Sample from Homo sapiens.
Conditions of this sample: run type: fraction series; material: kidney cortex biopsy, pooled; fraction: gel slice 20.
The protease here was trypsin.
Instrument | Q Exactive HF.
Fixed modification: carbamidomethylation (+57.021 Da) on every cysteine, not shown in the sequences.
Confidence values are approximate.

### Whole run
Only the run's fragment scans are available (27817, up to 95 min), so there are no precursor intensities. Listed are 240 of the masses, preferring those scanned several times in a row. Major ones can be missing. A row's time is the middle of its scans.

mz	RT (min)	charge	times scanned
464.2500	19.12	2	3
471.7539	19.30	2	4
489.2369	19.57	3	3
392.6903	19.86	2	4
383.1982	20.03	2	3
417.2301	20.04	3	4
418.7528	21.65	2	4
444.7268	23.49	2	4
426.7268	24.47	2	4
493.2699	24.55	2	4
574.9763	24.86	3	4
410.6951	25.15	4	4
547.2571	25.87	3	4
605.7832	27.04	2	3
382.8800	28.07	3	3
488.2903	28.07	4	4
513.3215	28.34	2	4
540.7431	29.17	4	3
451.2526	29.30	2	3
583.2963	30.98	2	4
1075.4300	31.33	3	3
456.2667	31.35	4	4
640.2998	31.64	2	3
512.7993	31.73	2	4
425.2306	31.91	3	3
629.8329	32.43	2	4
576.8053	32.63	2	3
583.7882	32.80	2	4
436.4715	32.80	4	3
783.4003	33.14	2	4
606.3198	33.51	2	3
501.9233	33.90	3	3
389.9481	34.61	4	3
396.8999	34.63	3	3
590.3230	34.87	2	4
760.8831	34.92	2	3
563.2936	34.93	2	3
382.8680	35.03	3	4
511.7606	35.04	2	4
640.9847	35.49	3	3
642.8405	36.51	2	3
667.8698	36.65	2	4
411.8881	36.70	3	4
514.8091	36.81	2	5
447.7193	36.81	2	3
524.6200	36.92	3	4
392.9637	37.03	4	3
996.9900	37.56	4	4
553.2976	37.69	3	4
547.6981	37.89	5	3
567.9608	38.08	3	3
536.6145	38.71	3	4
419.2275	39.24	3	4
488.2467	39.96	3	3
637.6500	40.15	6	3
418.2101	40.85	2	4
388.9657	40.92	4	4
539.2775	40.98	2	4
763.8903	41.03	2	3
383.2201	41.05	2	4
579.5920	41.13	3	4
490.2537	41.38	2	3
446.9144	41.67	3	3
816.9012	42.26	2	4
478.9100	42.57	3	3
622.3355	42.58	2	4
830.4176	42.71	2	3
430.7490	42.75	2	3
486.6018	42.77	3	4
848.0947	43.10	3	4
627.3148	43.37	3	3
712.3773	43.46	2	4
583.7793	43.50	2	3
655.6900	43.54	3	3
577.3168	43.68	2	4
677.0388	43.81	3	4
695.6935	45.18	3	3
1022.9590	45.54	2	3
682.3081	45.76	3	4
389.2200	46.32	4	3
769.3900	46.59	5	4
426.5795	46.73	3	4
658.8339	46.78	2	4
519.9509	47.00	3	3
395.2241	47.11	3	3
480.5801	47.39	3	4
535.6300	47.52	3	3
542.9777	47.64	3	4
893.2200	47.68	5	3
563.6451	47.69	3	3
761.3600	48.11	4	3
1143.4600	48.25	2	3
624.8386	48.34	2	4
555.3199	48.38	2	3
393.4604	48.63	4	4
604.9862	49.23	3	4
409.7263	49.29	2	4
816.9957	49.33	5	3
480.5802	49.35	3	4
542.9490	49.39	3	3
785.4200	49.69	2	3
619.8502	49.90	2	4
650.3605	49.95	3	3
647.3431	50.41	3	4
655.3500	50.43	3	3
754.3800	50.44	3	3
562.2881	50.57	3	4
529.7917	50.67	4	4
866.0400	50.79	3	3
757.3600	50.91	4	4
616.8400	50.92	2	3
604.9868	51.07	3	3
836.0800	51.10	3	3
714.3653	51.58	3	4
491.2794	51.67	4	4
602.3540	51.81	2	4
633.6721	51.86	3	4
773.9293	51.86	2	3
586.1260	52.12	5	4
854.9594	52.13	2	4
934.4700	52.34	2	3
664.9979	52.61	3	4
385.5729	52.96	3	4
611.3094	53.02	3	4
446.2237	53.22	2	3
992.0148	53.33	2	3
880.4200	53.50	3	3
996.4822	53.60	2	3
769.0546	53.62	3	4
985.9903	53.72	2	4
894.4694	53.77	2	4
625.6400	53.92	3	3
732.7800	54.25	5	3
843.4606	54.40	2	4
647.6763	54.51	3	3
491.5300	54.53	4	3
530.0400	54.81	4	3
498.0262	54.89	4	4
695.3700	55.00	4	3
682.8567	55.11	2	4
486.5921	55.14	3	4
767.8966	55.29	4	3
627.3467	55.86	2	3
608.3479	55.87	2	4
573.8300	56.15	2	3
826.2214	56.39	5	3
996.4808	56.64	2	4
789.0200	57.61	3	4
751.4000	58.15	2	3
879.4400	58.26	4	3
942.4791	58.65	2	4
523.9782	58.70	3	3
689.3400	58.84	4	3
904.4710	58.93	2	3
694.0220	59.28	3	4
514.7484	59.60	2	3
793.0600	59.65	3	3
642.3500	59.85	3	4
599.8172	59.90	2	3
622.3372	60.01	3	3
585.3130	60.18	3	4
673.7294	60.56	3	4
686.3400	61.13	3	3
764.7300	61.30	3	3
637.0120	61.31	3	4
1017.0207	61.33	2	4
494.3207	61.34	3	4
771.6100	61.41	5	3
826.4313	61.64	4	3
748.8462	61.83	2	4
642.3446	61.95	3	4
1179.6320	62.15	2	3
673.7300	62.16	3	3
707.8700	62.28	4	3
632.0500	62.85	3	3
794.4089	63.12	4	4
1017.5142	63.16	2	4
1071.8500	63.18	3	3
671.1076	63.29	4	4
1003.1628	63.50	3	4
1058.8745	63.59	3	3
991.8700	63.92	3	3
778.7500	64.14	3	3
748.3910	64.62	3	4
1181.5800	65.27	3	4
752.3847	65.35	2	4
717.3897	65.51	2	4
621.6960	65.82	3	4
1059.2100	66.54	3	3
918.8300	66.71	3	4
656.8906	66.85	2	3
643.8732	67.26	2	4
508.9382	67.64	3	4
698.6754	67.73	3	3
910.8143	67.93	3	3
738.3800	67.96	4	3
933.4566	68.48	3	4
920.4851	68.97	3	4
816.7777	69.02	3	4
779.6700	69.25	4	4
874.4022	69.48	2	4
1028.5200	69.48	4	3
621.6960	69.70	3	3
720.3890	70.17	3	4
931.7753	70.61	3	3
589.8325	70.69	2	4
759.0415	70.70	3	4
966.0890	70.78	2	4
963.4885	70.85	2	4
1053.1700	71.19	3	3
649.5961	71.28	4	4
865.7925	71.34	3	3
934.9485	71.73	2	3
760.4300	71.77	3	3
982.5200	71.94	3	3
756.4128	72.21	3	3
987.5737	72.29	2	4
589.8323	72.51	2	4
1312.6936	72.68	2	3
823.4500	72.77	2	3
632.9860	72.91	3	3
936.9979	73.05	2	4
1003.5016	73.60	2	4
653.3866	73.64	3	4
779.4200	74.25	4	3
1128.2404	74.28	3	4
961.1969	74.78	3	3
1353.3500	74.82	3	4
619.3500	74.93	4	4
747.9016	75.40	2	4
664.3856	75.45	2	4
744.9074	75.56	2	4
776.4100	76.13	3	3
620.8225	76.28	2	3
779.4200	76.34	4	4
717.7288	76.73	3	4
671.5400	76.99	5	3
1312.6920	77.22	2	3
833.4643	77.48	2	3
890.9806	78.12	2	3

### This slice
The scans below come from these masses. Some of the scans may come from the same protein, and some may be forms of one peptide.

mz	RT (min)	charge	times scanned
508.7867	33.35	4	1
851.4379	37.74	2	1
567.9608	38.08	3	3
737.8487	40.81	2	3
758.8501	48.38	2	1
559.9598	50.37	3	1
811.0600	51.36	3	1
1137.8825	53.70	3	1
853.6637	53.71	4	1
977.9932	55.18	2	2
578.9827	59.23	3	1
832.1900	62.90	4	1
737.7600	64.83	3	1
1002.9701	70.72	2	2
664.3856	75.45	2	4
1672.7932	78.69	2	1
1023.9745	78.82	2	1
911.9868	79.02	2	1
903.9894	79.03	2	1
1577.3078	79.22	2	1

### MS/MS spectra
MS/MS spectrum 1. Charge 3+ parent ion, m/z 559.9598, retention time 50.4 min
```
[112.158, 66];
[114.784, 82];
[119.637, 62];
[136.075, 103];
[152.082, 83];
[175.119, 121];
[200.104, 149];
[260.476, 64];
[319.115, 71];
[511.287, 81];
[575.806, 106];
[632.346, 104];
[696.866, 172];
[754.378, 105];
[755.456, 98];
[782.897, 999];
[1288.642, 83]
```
Proposed peptide: LGDELEMIRPSVYR 99%
From: Bcl-2-related ovarian killer protein (BOK, Q9UMX3)
Fragment assignments:
- 782.897: y13++
- 696.866: y11++
- 175.119: y1
- 575.806: y9++
- 754.378: y12++
- 632.346: y10++
- 136.075: imm. Y
- 511.287: y8++

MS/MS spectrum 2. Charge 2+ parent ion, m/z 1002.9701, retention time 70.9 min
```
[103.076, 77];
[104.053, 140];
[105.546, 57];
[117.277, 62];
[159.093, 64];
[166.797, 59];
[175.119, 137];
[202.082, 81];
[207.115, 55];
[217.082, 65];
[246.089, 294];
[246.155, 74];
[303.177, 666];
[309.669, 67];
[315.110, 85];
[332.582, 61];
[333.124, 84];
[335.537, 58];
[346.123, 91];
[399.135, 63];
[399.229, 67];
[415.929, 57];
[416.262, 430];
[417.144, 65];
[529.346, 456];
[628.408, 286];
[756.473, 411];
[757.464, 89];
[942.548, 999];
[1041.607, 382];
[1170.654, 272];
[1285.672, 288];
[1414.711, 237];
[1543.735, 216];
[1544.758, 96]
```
Proposed peptide: MNSEEEDEVWQVIIGAR 99%
From: Diablo IAP-binding mitochondrial protein (DIABLO, Q9NR28)
Fragment assignments:
- 942.548: y8
- 303.177: y3
- 529.346: y5
- 416.262: y4
- 756.473: y7
- 1041.607: y9
- 246.089: b2
- 1285.672: y11
- 628.408: y6
- 1170.654: y10
- 1414.711: y12
- 104.053: imm. M
- 175.119: y1
- 346.123: int(SEE)
- 315.110: b3-H2O
- 333.124: b3
- 202.082: int(NS)
- 246.155: y2
- 399.229: y4-NH3
- 217.082: int(SE)
- 159.093: imm. W

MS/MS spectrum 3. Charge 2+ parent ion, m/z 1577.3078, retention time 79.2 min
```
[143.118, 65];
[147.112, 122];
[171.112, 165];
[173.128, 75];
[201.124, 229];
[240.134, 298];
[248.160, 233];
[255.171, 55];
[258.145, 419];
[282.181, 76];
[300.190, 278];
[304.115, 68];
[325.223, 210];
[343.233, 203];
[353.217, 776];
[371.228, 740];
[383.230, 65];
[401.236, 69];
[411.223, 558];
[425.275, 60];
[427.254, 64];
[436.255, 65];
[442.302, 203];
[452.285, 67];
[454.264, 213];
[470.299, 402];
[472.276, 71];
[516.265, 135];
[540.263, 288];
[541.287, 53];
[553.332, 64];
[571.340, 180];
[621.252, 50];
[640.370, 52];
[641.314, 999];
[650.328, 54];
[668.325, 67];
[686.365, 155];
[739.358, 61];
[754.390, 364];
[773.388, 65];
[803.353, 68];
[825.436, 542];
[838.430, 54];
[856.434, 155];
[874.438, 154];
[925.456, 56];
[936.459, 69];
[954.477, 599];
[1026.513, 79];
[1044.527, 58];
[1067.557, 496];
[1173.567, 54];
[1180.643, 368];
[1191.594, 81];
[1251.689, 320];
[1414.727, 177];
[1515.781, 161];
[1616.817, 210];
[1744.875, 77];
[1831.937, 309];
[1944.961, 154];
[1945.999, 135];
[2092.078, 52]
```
Proposed peptide: AVSLVTDSTSTFLSQTTYALIEAITEYTK 99%
From: Diablo IAP-binding mitochondrial protein (DIABLO, Q9NR28)
Fragment assignments:
- 641.314: y5
- 353.217: b4-H2O
- 371.228: b4
- 954.477: y8
- 411.223: y3
- 825.436: y7
- 1067.557: y9
- 258.145: b3
- 470.299: b5
- 1180.643: y10
- 754.390: y6
- 1251.689: y11
- 1831.937: y16
- 240.134: b3-H2O
- 540.263: y4
- 300.190: int(VSL)
- 248.160: y2
- 201.124: int(SL)
- 1616.817: y14
- 442.302: a5
- 343.233: a4
- 571.340: b6
- 1414.727: y12
- 171.112: b2
- 1515.781: y13
- 686.365: b7
- 856.434: b9-H2O
- 874.438: b9
- 147.112: y1
- 1191.594: b12-H2O
- 1744.875: y15
- 282.181: int(VSL-H2O)
- 173.128: int(SL-CO)
- 936.459: y8-H2O
- 401.236: int(SLVT)
- 304.115: int(TDS)
- 452.285: b5-H2O
- 143.118: a2
- 553.332: b6-H2O
- 427.254: int(ALIE)
- 1044.527: b11-H2O
- 2092.078: y18

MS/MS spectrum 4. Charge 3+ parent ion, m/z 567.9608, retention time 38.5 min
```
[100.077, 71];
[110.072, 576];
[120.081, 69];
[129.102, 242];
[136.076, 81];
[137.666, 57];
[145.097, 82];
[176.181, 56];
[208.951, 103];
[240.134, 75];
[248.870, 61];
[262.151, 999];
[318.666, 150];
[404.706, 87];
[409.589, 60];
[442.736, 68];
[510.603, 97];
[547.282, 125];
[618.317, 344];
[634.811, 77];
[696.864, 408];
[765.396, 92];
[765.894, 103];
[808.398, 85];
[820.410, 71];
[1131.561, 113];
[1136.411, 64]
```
Proposed peptide: ATHGGRIDYIAGLDSR 90%
From: Adenine phosphoribosyltransferase (APRT, P07741)
Fragment assignments:
- 262.151: y2
- 110.072: imm. H
- 696.864: y13++
- 618.317: y6
- 547.282: y5
- 765.894: y14++ isotope
- 765.396: y14++
- 404.706: b8++
- 808.398: b8
- 145.097: a2
- 136.076: imm. Y

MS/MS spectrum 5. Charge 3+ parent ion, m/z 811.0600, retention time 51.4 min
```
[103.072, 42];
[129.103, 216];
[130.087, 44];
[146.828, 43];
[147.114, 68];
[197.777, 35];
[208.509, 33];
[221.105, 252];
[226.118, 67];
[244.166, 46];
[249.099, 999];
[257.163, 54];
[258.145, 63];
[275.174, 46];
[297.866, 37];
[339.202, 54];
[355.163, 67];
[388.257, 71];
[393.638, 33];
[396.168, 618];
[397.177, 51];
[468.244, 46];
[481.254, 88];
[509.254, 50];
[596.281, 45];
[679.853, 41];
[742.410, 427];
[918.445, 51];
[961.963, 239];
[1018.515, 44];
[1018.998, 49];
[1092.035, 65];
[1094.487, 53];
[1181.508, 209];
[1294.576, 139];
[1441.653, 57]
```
Proposed peptide: [-17.0265]-QHFISFDTDRSGTVDPQELQK 90%
From: Sorcin (SRI, P30626)
Fragment assignments:
- 249.099: b2
- 396.168: b3
- 742.410: y6
- 221.105: a2
- 961.963: y17++
- 129.103: y1-H2O
- 481.254: a4
- 388.257: y3
- 147.114: y1
- 355.163: int(PQE)
- 226.118: int(PQ)
- 1092.035: y19++
- 258.145: y2-NH3
- 257.163: y2-H2O
- 918.445: y16++
- 509.254: b4
- 468.244: int(PQEL)
- 275.174: y2
- 596.281: b5
- 130.087: y1-NH3
- 1018.515: y18++

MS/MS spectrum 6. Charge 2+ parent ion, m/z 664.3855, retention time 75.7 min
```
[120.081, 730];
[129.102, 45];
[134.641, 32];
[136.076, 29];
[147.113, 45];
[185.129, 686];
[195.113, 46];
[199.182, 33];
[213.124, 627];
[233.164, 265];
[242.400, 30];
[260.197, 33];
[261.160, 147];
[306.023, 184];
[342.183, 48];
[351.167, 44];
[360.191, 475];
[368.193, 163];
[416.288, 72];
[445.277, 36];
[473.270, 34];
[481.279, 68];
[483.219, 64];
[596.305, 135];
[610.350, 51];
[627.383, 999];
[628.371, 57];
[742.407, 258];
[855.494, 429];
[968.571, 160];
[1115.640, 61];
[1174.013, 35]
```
Proposed peptide: [+42.0106]-GLFIIDPNGVIK 80%; anything else 20%
From: Thioredoxin-dependent peroxide reductase, mitochondrial (PRDX3, P30048), if the peptide is right
Fragment assignments:
- 627.383: y6
- 120.081: imm. F
- 185.129: a2
- 213.124: b2
- 360.191: b3
- 855.494: y8
- 233.164: int(LF-CO)
- 742.407: y7
- 368.193: int(PNGV)
- 968.571: y9
- 261.160: int(LF)
- 416.288: y4
- 481.279: int(PNGVI)
- 1115.640: y10
- 610.350: y6-NH3
- 342.183: b3-H2O
- 195.113: b2-H2O
- 129.102: y1-H2O
- 147.113: y1
- 260.197: y2

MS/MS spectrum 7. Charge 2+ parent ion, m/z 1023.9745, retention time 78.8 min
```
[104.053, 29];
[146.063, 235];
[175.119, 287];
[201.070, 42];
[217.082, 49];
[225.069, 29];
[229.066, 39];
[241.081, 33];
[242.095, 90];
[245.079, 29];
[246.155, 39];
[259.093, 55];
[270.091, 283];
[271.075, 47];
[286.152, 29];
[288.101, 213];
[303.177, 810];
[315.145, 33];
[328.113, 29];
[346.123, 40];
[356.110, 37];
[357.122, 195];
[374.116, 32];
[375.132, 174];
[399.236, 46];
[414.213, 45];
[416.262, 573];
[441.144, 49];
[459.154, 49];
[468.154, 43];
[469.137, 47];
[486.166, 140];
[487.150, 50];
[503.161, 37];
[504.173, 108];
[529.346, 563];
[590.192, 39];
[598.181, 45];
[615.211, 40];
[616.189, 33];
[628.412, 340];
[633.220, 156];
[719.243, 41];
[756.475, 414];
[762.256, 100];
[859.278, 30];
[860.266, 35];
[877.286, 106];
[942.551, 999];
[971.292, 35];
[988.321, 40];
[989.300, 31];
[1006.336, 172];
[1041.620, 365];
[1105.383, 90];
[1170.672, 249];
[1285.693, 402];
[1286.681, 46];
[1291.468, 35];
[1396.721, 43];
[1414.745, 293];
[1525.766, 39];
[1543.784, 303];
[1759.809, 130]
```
Proposed peptide: [+42.0106]-MNSEEEDEVWQVIIGAR 45%; anything else 55%
From: Diablo IAP-binding mitochondrial protein (DIABLO, Q9NR28), if the peptide is right
Fragment assignments:
- 942.551: y8
- 303.177: y3
- 416.262: y4
- 529.346: y5
- 756.475: y7
- 1285.693: y11
- 1041.620: y9
- 628.412: y6
- 1543.784: y13
- 1414.745: y12
- 175.119: y1
- 270.091: b2-H2O
- 1170.672: y10
- 146.063: a1
- 288.101: b2
- 357.122: b3-H2O
- 375.132: b3
- 1006.336: b8
- 633.220: b5
- 486.166: b4-H2O
- 504.173: b4
- 877.286: b7
- 762.256: b6
- 1105.383: b9
- 259.093: int(EE)
- 487.150: b4-NH3
- 217.082: int(SE)
- 271.075: b2-NH3
- 399.236: y4-NH3
- 414.213: int(VWQ)
- 1396.721: y12-H2O
- 988.321: b8-H2O
- 346.123: int(SEE)
- 615.211: b5-H2O
- 1525.766: y13-H2O
- 246.155: y2
- 503.161: int(EEED)
- 860.266: b7-NH3
- 1291.468: b10
- 315.145: int(WQ)
- 616.189: b5-NH3
- 241.081: int(EE-H2O)
- 989.300: b8-NH3
- 859.278: b7-H2O
- 104.053: imm. M
- 286.152: y3-NH3
- 245.079: int(ED)
- 328.113: int(SEE-H2O)

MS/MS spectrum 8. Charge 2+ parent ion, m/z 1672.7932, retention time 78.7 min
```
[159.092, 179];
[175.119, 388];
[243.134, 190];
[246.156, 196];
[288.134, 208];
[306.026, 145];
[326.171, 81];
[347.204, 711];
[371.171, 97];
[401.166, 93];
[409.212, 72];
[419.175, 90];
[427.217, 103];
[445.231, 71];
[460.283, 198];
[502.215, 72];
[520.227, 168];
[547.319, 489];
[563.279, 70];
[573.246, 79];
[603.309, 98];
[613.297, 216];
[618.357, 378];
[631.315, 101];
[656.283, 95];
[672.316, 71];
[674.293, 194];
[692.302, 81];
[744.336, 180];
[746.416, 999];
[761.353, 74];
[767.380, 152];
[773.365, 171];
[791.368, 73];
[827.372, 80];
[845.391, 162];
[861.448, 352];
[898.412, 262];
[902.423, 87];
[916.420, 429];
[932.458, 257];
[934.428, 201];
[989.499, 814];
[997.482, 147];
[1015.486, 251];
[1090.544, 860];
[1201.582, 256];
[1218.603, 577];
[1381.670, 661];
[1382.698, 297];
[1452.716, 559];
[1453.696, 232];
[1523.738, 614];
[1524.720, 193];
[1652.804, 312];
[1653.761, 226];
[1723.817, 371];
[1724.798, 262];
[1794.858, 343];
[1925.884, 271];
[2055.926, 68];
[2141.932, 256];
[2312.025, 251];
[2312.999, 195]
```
Proposed peptide: LETTWMTAVGLSEMAAEAAYQTGADQASITAR 98%
From: Diablo IAP-binding mitochondrial protein (DIABLO, Q9NR28)
Fragment assignments:
- 746.416: y7
- 1090.544: b10
- 989.499: y10
- 347.204: y3
- 1381.670: y13
- 1523.738: y15
- 1218.603: y12
- 1452.716: y14
- 547.319: y5
- 916.420: b8-H2O
- 175.119: y1
- 618.357: y6
- 1723.817: y17
- 861.448: y8
- 1794.858: y18
- 1652.804: y16
- 1925.884: y19
- 1201.582: y12-NH3
- 1015.486: b9-H2O
- 613.297: b5-H2O
- 288.134: int(TW)
- 934.428: b8
- 460.283: y4
- 246.156: y2
- 243.134: b2
- 744.336: b6-H2O
- 159.092: imm. W
- 845.391: b7-H2O
- 427.217: b4-H2O
- 631.315: b5
- 401.166: int(TWM-H2O)
- 419.175: int(TWM)
- 326.171: b3-H2O
- 445.231: b4

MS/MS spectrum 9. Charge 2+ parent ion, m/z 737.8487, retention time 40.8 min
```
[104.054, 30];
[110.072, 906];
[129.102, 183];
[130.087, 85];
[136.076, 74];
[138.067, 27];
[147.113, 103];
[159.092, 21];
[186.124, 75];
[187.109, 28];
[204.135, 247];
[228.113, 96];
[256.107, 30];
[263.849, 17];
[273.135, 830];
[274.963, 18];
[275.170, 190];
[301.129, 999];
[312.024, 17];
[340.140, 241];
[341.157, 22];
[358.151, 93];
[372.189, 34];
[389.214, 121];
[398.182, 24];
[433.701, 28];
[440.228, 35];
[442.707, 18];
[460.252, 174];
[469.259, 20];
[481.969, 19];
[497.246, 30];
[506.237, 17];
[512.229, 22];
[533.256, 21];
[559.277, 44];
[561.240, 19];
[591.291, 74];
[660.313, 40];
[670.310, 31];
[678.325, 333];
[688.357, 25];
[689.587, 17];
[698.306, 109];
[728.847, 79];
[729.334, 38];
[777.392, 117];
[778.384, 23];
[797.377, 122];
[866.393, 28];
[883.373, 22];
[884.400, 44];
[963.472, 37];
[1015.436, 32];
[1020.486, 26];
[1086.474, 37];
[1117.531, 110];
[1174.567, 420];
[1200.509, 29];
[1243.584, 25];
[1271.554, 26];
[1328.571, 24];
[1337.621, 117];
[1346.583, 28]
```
Proposed peptide: HYGPGWVSMANAGK 99%
From: Peptidyl-prolyl cis-trans isomerase B (PPIB, P23284)
Fragment assignments:
- 301.129: b2
- 110.072: imm. H
- 273.135: a2
- 1174.567: y12
- 678.325: y7
- 204.135: y2
- 340.140: b3-H2O
- 275.170: y3
- 129.102: y1-H2O
- 460.252: y5
- 797.377: b7
- 389.214: y4
- 1337.621: y13
- 777.392: y8
- 1117.531: y11
- 698.306: b6
- 147.113: y1
- 358.151: b3
- 130.087: y1-NH3
- 728.847: p-H2O++
- 186.124: y2-H2O
- 591.291: y6
- 136.076: imm. Y
- 884.400: b8
- 559.277: y11++
- 660.313: y7-H2O
- 729.334: p-NH3++
- 963.472: y9
- 1086.474: b10
- 440.228: int(PGWV)
- 372.189: y4-NH3
- 1015.436: b9
- 670.310: a6
- 104.054: imm. M
- 1200.509: b11
- 866.393: b8-H2O
- 433.701: b8-H2O++
- 187.109: y2-NH3
- 1020.486: y10
- 1271.554: b12
- 1328.571: b13
- 398.182: int(GPGW)
- 512.229: b5
- 159.092: imm. W
- 442.707: b8++

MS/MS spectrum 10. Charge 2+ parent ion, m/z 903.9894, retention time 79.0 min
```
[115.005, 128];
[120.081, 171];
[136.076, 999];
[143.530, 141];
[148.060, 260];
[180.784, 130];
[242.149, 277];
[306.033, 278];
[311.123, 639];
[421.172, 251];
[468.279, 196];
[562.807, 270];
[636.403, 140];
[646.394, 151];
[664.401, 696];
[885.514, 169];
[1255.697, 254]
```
Proposed peptide: [+26.0157]-EKLAPVPFFSLLQYE 35%; anything else 65%
From: Adenine phosphoribosyltransferase (APRT, P07741), if the peptide is right
Fragment assignments:
- 136.076: imm. Y
- 664.401: b6
- 311.123: y2
- 242.149: int(LQ)
- 562.807: b10-H2O++
- 148.060: y1
- 1255.697: b11
- 421.172: y3-H2O
- 468.279: b4
- 120.081: imm. F
- 646.394: b6-H2O
- 636.403: a6

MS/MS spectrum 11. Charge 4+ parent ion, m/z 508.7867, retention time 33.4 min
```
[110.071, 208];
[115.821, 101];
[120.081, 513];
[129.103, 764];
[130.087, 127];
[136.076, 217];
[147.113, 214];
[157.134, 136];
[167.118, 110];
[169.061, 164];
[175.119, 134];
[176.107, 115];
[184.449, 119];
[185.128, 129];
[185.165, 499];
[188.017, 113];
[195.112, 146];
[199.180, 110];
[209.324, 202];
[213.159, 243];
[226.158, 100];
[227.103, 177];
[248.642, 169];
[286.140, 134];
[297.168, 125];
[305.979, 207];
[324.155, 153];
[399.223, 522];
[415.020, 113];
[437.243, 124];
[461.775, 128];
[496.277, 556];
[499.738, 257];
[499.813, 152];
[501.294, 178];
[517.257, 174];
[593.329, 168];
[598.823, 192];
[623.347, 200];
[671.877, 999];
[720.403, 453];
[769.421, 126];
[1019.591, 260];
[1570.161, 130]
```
Proposed peptide: LVEGPPPPPEPPKTAVAHAK 90%
From: Large ribosomal subunit protein uL22m (MRPL22, Q9NWU5)
Fragment assignments:
- 671.877: y13++
- 129.103: y1-H2O
- 496.277: b5
- 399.223: b4
- 185.165: a2
- 720.403: y14++
- 1019.591: y10
- 213.159: b2
- 147.113: y1
- 110.071: imm. H
- 623.347: y12++
- 501.294: y10-H2O++
- 227.103: int(PE)
- 593.329: b6
- 324.155: int(PPE)
- 195.112: int(PP)
- 286.140: int(VEG)
- 461.775: y9++
- 130.087: y1-NH3
- 769.421: b8-H2O
- 167.118: int(PP-CO)

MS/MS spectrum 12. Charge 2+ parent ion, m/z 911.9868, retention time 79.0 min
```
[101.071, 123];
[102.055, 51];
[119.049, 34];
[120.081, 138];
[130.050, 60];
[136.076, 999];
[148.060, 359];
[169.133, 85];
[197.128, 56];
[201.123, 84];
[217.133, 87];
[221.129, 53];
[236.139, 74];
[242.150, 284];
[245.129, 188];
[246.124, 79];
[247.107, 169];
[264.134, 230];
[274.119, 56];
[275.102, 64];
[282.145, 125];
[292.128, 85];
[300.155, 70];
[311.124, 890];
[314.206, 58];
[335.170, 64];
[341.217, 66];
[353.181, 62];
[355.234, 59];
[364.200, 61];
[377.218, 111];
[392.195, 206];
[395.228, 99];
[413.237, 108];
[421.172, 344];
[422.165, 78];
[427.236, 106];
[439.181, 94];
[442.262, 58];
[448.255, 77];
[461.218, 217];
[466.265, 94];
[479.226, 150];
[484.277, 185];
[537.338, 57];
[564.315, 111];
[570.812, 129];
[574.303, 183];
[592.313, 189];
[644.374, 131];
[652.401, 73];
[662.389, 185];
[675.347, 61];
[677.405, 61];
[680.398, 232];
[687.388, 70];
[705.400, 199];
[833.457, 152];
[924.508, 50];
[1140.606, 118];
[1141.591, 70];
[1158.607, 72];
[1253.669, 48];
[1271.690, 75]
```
Proposed peptide: [+42.0106]-EKLAPVPFFSLLQYE 90%
From: Adenine phosphoribosyltransferase (APRT, P07741)
Fragment assignments:
- 136.076: imm. Y
- 311.124: y2
- 148.060: y1
- 421.172: y3-H2O
- 242.150: int(LQ)
- 680.398: b6
- 264.134: int(QY-CO)
- 392.195: int(PFF)
- 705.400: int(PFFSLL)
- 592.313: int(PFFSL)
- 245.129: int(PF)
- 662.389: b6-H2O
- 484.277: b4
- 479.226: int(PFFS)
- 120.081: imm. F
- 570.812: b10-H2O++
- 282.145: b2-H2O
- 101.071: imm. Q
- 1140.606: b10-H2O
- 413.237: b3
- 395.228: b3-H2O
- 439.181: y3
- 466.265: b4-H2O
- 217.133: int(PF-CO)
- 169.133: int(PV-CO)
- 292.128: int(QY)
- 201.123: int(SL)
- 1271.690: b11
- 652.401: a6
- 1158.607: b10
- 300.155: b2
- 1141.591: b10-NH3
- 675.347: int(PVPFFS)
- 130.050: y1-H2O
- 355.234: int(LLQ)
- 442.262: int(SLLQ)
- 314.206: int(SLL)
- 197.128: int(PV)
- 102.055: imm. E
- 924.508: b8

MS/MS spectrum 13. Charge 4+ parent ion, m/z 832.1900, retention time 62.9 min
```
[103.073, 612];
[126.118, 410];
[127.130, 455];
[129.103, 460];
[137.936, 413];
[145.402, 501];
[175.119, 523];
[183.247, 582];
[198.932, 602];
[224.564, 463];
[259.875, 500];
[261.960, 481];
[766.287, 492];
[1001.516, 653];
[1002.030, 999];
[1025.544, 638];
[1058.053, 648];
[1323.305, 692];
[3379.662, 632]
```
Proposed peptide: unidentified

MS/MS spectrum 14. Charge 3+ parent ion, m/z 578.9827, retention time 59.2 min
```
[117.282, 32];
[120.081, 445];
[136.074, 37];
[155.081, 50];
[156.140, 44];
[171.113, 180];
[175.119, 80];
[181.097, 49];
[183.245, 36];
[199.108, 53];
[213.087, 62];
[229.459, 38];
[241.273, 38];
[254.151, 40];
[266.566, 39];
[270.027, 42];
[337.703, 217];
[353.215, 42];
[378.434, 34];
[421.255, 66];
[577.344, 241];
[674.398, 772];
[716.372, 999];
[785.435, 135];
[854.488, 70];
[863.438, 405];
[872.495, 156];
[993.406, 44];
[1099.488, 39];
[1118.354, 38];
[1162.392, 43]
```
Proposed peptide: IRSFPDFPTPGVVFR 90%
From: Adenine phosphoribosyltransferase (APRT, P07741)
Fragment assignments:
- 716.372: b6
- 674.398: y6
- 120.081: imm. F
- 863.438: b7
- 577.344: y5
- 337.703: y6++
- 171.113: int(PT-CO)
- 872.495: y8
- 175.119: y1
- 854.488: y8-H2O
- 421.255: y3
- 213.087: int(PD)
- 199.108: int(PT)
- 155.081: int(PG)
- 181.097: int(PT-H2O)
- 353.215: int(PGVV)
- 254.151: int(PGV)

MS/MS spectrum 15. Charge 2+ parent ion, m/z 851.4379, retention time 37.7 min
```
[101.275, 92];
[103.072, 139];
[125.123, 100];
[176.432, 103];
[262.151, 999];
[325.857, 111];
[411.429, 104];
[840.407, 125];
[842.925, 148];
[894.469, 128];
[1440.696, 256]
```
Proposed peptide: ATHGGRIDYIAGLDSR 60%; anything else 40%
From: Adenine phosphoribosyltransferase (APRT, P07741), if the peptide is right
Fragment assignments:
- 262.151: y2
- 1440.696: b14
- 842.925: p-NH3++
- 894.469: y8

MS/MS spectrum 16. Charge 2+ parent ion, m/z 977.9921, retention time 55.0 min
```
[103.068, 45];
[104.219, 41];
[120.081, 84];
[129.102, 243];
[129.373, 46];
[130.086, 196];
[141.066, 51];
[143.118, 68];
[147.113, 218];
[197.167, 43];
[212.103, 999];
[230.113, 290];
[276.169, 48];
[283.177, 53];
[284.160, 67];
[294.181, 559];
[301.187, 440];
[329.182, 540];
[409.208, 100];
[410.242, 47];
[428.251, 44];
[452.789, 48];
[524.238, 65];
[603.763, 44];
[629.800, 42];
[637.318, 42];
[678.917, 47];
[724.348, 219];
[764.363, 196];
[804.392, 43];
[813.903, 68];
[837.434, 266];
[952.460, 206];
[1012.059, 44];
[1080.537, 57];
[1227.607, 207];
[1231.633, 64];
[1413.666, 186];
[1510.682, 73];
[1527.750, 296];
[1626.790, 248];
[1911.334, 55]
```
Proposed peptide: GTAVVNGEFKDLSLDDFK 99%
From: Thioredoxin-dependent peroxide reductase, mitochondrial (PRDX3, P30048)
Fragment assignments:
- 212.103: b3-H2O
- 294.181: y2
- 329.182: b4
- 301.187: a4
- 1527.750: y13
- 230.113: b3
- 837.434: y7
- 1626.790: y14
- 129.102: y1-H2O
- 724.348: y6
- 147.113: y1
- 1227.607: y10
- 952.460: y8
- 764.363: y13++
- 130.086: y1-NH3
- 1413.666: y12
- 409.208: y3
- 120.081: imm. F
- 1510.682: y13-NH3
- 813.903: y14++
- 524.238: y4
- 1231.633: b12
- 1080.537: y9
- 141.066: b2-H2O
- 276.169: y2-H2O
- 410.242: b5-H2O
- 428.251: b5
- 637.318: y5

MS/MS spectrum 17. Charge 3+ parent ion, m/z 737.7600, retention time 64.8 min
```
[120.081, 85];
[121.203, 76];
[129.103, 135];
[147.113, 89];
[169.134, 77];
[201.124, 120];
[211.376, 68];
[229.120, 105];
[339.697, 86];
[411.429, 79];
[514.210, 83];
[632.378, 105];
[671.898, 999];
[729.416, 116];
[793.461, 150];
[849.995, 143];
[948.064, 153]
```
Proposed peptide: DISPVLKDPASFRAAIGLLAR via the M+1 peak 90%
From: Adenine phosphoribosyltransferase (APRT, P07741)
Fragment assignments:
- 671.898: y13++
- 948.064: y18++
- 793.461: y15++
- 849.995: y16++
- 201.124: a2
- 729.416: y14++
- 229.120: b2
- 632.378: y18+++
- 120.081: imm. F

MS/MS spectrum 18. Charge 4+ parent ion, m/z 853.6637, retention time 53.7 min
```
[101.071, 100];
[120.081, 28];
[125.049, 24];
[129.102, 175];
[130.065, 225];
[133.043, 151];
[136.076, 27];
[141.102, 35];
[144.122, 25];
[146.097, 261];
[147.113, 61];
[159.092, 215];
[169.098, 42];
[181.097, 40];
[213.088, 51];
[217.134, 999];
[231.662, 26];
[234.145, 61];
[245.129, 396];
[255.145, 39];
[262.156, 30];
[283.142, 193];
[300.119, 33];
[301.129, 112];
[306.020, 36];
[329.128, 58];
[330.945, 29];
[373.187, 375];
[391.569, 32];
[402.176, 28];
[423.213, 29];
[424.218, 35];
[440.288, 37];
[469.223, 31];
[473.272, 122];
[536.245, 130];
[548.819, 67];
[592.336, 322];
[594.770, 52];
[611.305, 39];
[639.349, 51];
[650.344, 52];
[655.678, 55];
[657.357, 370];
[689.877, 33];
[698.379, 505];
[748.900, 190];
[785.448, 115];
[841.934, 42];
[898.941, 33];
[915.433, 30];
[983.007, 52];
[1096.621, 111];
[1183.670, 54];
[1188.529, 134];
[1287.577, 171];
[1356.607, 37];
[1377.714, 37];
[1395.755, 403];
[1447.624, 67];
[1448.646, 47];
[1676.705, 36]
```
Proposed peptide: [+26.0157]-AFQYVETHGEVCPANWTPDSPTIKPSPAASK 85%; anything else 15%
From: Thioredoxin-dependent peroxide reductase, mitochondrial (PRDX3, P30048)
Fragment assignments:
- 217.134: a2
- 698.379: y14++
- 1395.755: y14
- 245.129: b2
- 373.187: b3
- 657.357: y7
- 592.336: y12++
- 159.092: imm. W
- 283.142: int(PAN)
- 748.900: y15++
- 129.102: y1-H2O
- 133.043: imm. C(cam)
- 1188.529: b10
- 536.245: b4
- 473.272: y5
- 785.448: y8
- 301.129: int(NW)
- 1096.621: y11
- 101.071: imm. Q
- 1447.624: b12
- 548.819: y11++
- 147.113: y1
- 234.145: y2
- 329.128: int(CPA)
- 655.678: y19+++
- 1183.670: y12
- 983.007: y19++
- 594.770: b10++
- 639.349: y7-H2O
- 213.088: int(PD)
- 169.098: int(PA)
- 841.934: y16++
- 611.305: int(PDSPTI)
- 440.288: int(PTIK)
- 141.102: int(PA-CO)
- 424.218: int(PSPAA)
- 300.119: int(PDS)
- 469.223: int(PANW)
- 402.176: int(NWT)
- 120.081: imm. F
- 136.076: imm. Y

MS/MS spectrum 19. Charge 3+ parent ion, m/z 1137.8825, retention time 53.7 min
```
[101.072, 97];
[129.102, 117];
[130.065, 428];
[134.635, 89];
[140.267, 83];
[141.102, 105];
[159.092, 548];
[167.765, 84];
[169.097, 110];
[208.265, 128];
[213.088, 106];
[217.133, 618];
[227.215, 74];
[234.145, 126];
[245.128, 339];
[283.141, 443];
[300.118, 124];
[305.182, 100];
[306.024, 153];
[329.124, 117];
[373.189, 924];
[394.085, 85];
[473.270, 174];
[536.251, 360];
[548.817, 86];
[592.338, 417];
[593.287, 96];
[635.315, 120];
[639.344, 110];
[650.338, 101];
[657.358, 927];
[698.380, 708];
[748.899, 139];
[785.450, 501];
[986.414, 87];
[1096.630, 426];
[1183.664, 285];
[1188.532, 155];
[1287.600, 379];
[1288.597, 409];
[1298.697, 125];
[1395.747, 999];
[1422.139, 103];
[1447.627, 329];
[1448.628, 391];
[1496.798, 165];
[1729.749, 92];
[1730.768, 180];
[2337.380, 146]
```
Same neutral mass as scan 18, in a different charge state and at about the same time. Shared peaks include scan 18's y8, y11, y11++, y12, y12++, y14, y14++ and y15++.
Proposed peptide: [+26.0157]-AFQYVETHGEVCPANWTPDSPTIKPSPAASK 80%; anything else 20%
From: Thioredoxin-dependent peroxide reductase, mitochondrial (PRDX3, P30048), if the peptide is right
Fragment assignments:
- 1395.747: y14
- 657.358: y7
- 373.189: b3
- 698.380: y14++
- 217.133: a2
- 159.092: imm. W
- 785.450: y8
- 283.141: int(PAN)
- 1096.630: y11
- 592.338: y12++
- 1288.597: b11 isotope
- 1448.628: b12 isotope
- 1287.600: b11
- 536.251: b4
- 245.128: b2
- 1447.627: b12
- 1183.664: y12
- 473.270: y5
- 1496.798: y15
- 1188.532: b10
- 748.899: y15++
- 234.145: y2
- 1298.697: y13
- 300.118: int(PDS)
- 635.315: b5
- 129.102: y1-H2O
- 639.344: y7-H2O
- 169.097: int(PA)
- 213.088: int(PD)
- 141.102: int(PA-CO)
- 305.182: y3
- 101.072: imm. Q
- 1729.749: b15
- 548.817: y11++

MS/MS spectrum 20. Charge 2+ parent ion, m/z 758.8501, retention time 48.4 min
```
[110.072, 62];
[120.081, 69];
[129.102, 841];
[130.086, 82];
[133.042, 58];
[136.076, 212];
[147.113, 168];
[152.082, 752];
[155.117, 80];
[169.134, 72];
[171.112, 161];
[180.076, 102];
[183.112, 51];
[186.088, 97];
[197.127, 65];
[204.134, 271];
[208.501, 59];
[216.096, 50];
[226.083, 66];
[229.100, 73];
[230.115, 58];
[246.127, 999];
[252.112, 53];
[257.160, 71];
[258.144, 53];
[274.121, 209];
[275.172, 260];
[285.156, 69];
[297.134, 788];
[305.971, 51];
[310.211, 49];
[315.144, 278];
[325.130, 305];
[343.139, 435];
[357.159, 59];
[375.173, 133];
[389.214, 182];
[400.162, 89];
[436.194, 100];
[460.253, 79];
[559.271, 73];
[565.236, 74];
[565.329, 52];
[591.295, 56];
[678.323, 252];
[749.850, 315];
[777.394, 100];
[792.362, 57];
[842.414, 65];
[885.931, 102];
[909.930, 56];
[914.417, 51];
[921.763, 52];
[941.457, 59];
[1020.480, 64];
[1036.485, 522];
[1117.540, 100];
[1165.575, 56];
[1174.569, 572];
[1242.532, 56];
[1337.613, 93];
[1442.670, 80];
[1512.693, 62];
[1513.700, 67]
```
Against scan 9, the neutral mass is about 42.00 Da heavier. Shared peaks include scan 9's y6, y7, y8, y10, y11, y11++, y12 and y13. Shifted by that mass: that scan's b2 to 343.139, b3 to 400.162, b11 to 1242.532.
Proposed peptide: [+42.0106]-HYGPGWVSMANAGK 85%; anything else 15%
From: Peptidyl-prolyl cis-trans isomerase B (PPIB, P23284)
Fragment assignments:
- 129.102: y1-H2O
- 152.082: a1
- 1174.569: y12
- 343.139: b2
- 749.850: p-H2O++
- 325.130: b2-H2O
- 315.144: a2
- 204.134: y2
- 275.172: y3
- 678.323: y7
- 136.076: imm. Y
- 389.214: y4
- 147.113: y1
- 180.076: b1
- 777.394: y8
- 1117.540: y11
- 186.088: int(AN)
- 1337.613: y13
- 400.162: b3
- 130.086: y1-NH3
- 460.253: y5
- 559.271: y11++
- 257.160: y3-H2O
- 1020.480: y10
- 110.072: imm. H
- 591.295: y6
- 1242.532: b11
- 258.144: y3-NH3

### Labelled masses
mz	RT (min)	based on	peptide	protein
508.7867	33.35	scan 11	LVEGPPPPPEPPKTAVAHAK	MRPL22
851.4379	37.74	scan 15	ATHGGRIDYIAGLDSR (uncertain)	APRT, if the peptide is right
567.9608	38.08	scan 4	ATHGGRIDYIAGLDSR	APRT
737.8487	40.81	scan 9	HYGPGWVSMANAGK	PPIB
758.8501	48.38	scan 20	[+42.0106]-HYGPGWVSMANAGK	PPIB
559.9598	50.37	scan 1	LGDELEMIRPSVYR	BOK
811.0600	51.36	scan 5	[-17.0265]-QHFISFDTDRSGTVDPQELQK	SRI
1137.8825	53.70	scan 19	[+26.0157]-AFQYVETHGEVCPANWTPDSPTIKPSPAASK (uncertain)	PRDX3, if the peptide is right
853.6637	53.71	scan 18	[+26.0157]-AFQYVETHGEVCPANWTPDSPTIKPSPAASK	PRDX3
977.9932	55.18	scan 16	GTAVVNGEFKDLSLDDFK	PRDX3
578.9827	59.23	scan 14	IRSFPDFPTPGVVFR	APRT
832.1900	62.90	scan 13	no label	-
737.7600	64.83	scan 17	DISPVLKDPASFRAAIGLLAR via the M+1 peak	APRT
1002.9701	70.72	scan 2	MNSEEEDEVWQVIIGAR	DIABLO
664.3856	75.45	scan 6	[+42.0106]-GLFIIDPNGVIK (uncertain)	PRDX3, if the peptide is right
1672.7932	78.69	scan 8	LETTWMTAVGLSEMAAEAAYQTGADQASITAR	DIABLO
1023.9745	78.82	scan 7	[+42.0106]-MNSEEEDEVWQVIIGAR (only a guess)	DIABLO, if the peptide is right
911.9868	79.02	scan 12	[+42.0106]-EKLAPVPFFSLLQYE	APRT
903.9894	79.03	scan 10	[+26.0157]-EKLAPVPFFSLLQYE (only a guess)	APRT, if the peptide is right
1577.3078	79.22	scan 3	AVSLVTDSTSTFLSQTTYALIEAITEYTK	DIABLO

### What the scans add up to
- Scans 2, 3 and 8: 3 peptides of Diablo IAP-binding mitochondrial protein (DIABLO, Q9NR28). These scans cover residues 77-105, 124-140 and 153-184 of its 239 residues. Scan 7 may belong here too.
- Scans 4, 12, 14 and 17: 4 peptides of Adenine phosphoribosyltransferase (APRT, P07741). These scans cover residues 13-48, 52-67 and 166-180 of its 180 residues. Scans 10 and 15 may belong here too.
- Scans 16 and 18: 2 peptides of Thioredoxin-dependent peroxide reductase, mitochondrial (PRDX3, P30048). These scans cover residues 74-91 and 218-248 of its 256 residues. Scans 6 and 19 may belong here too.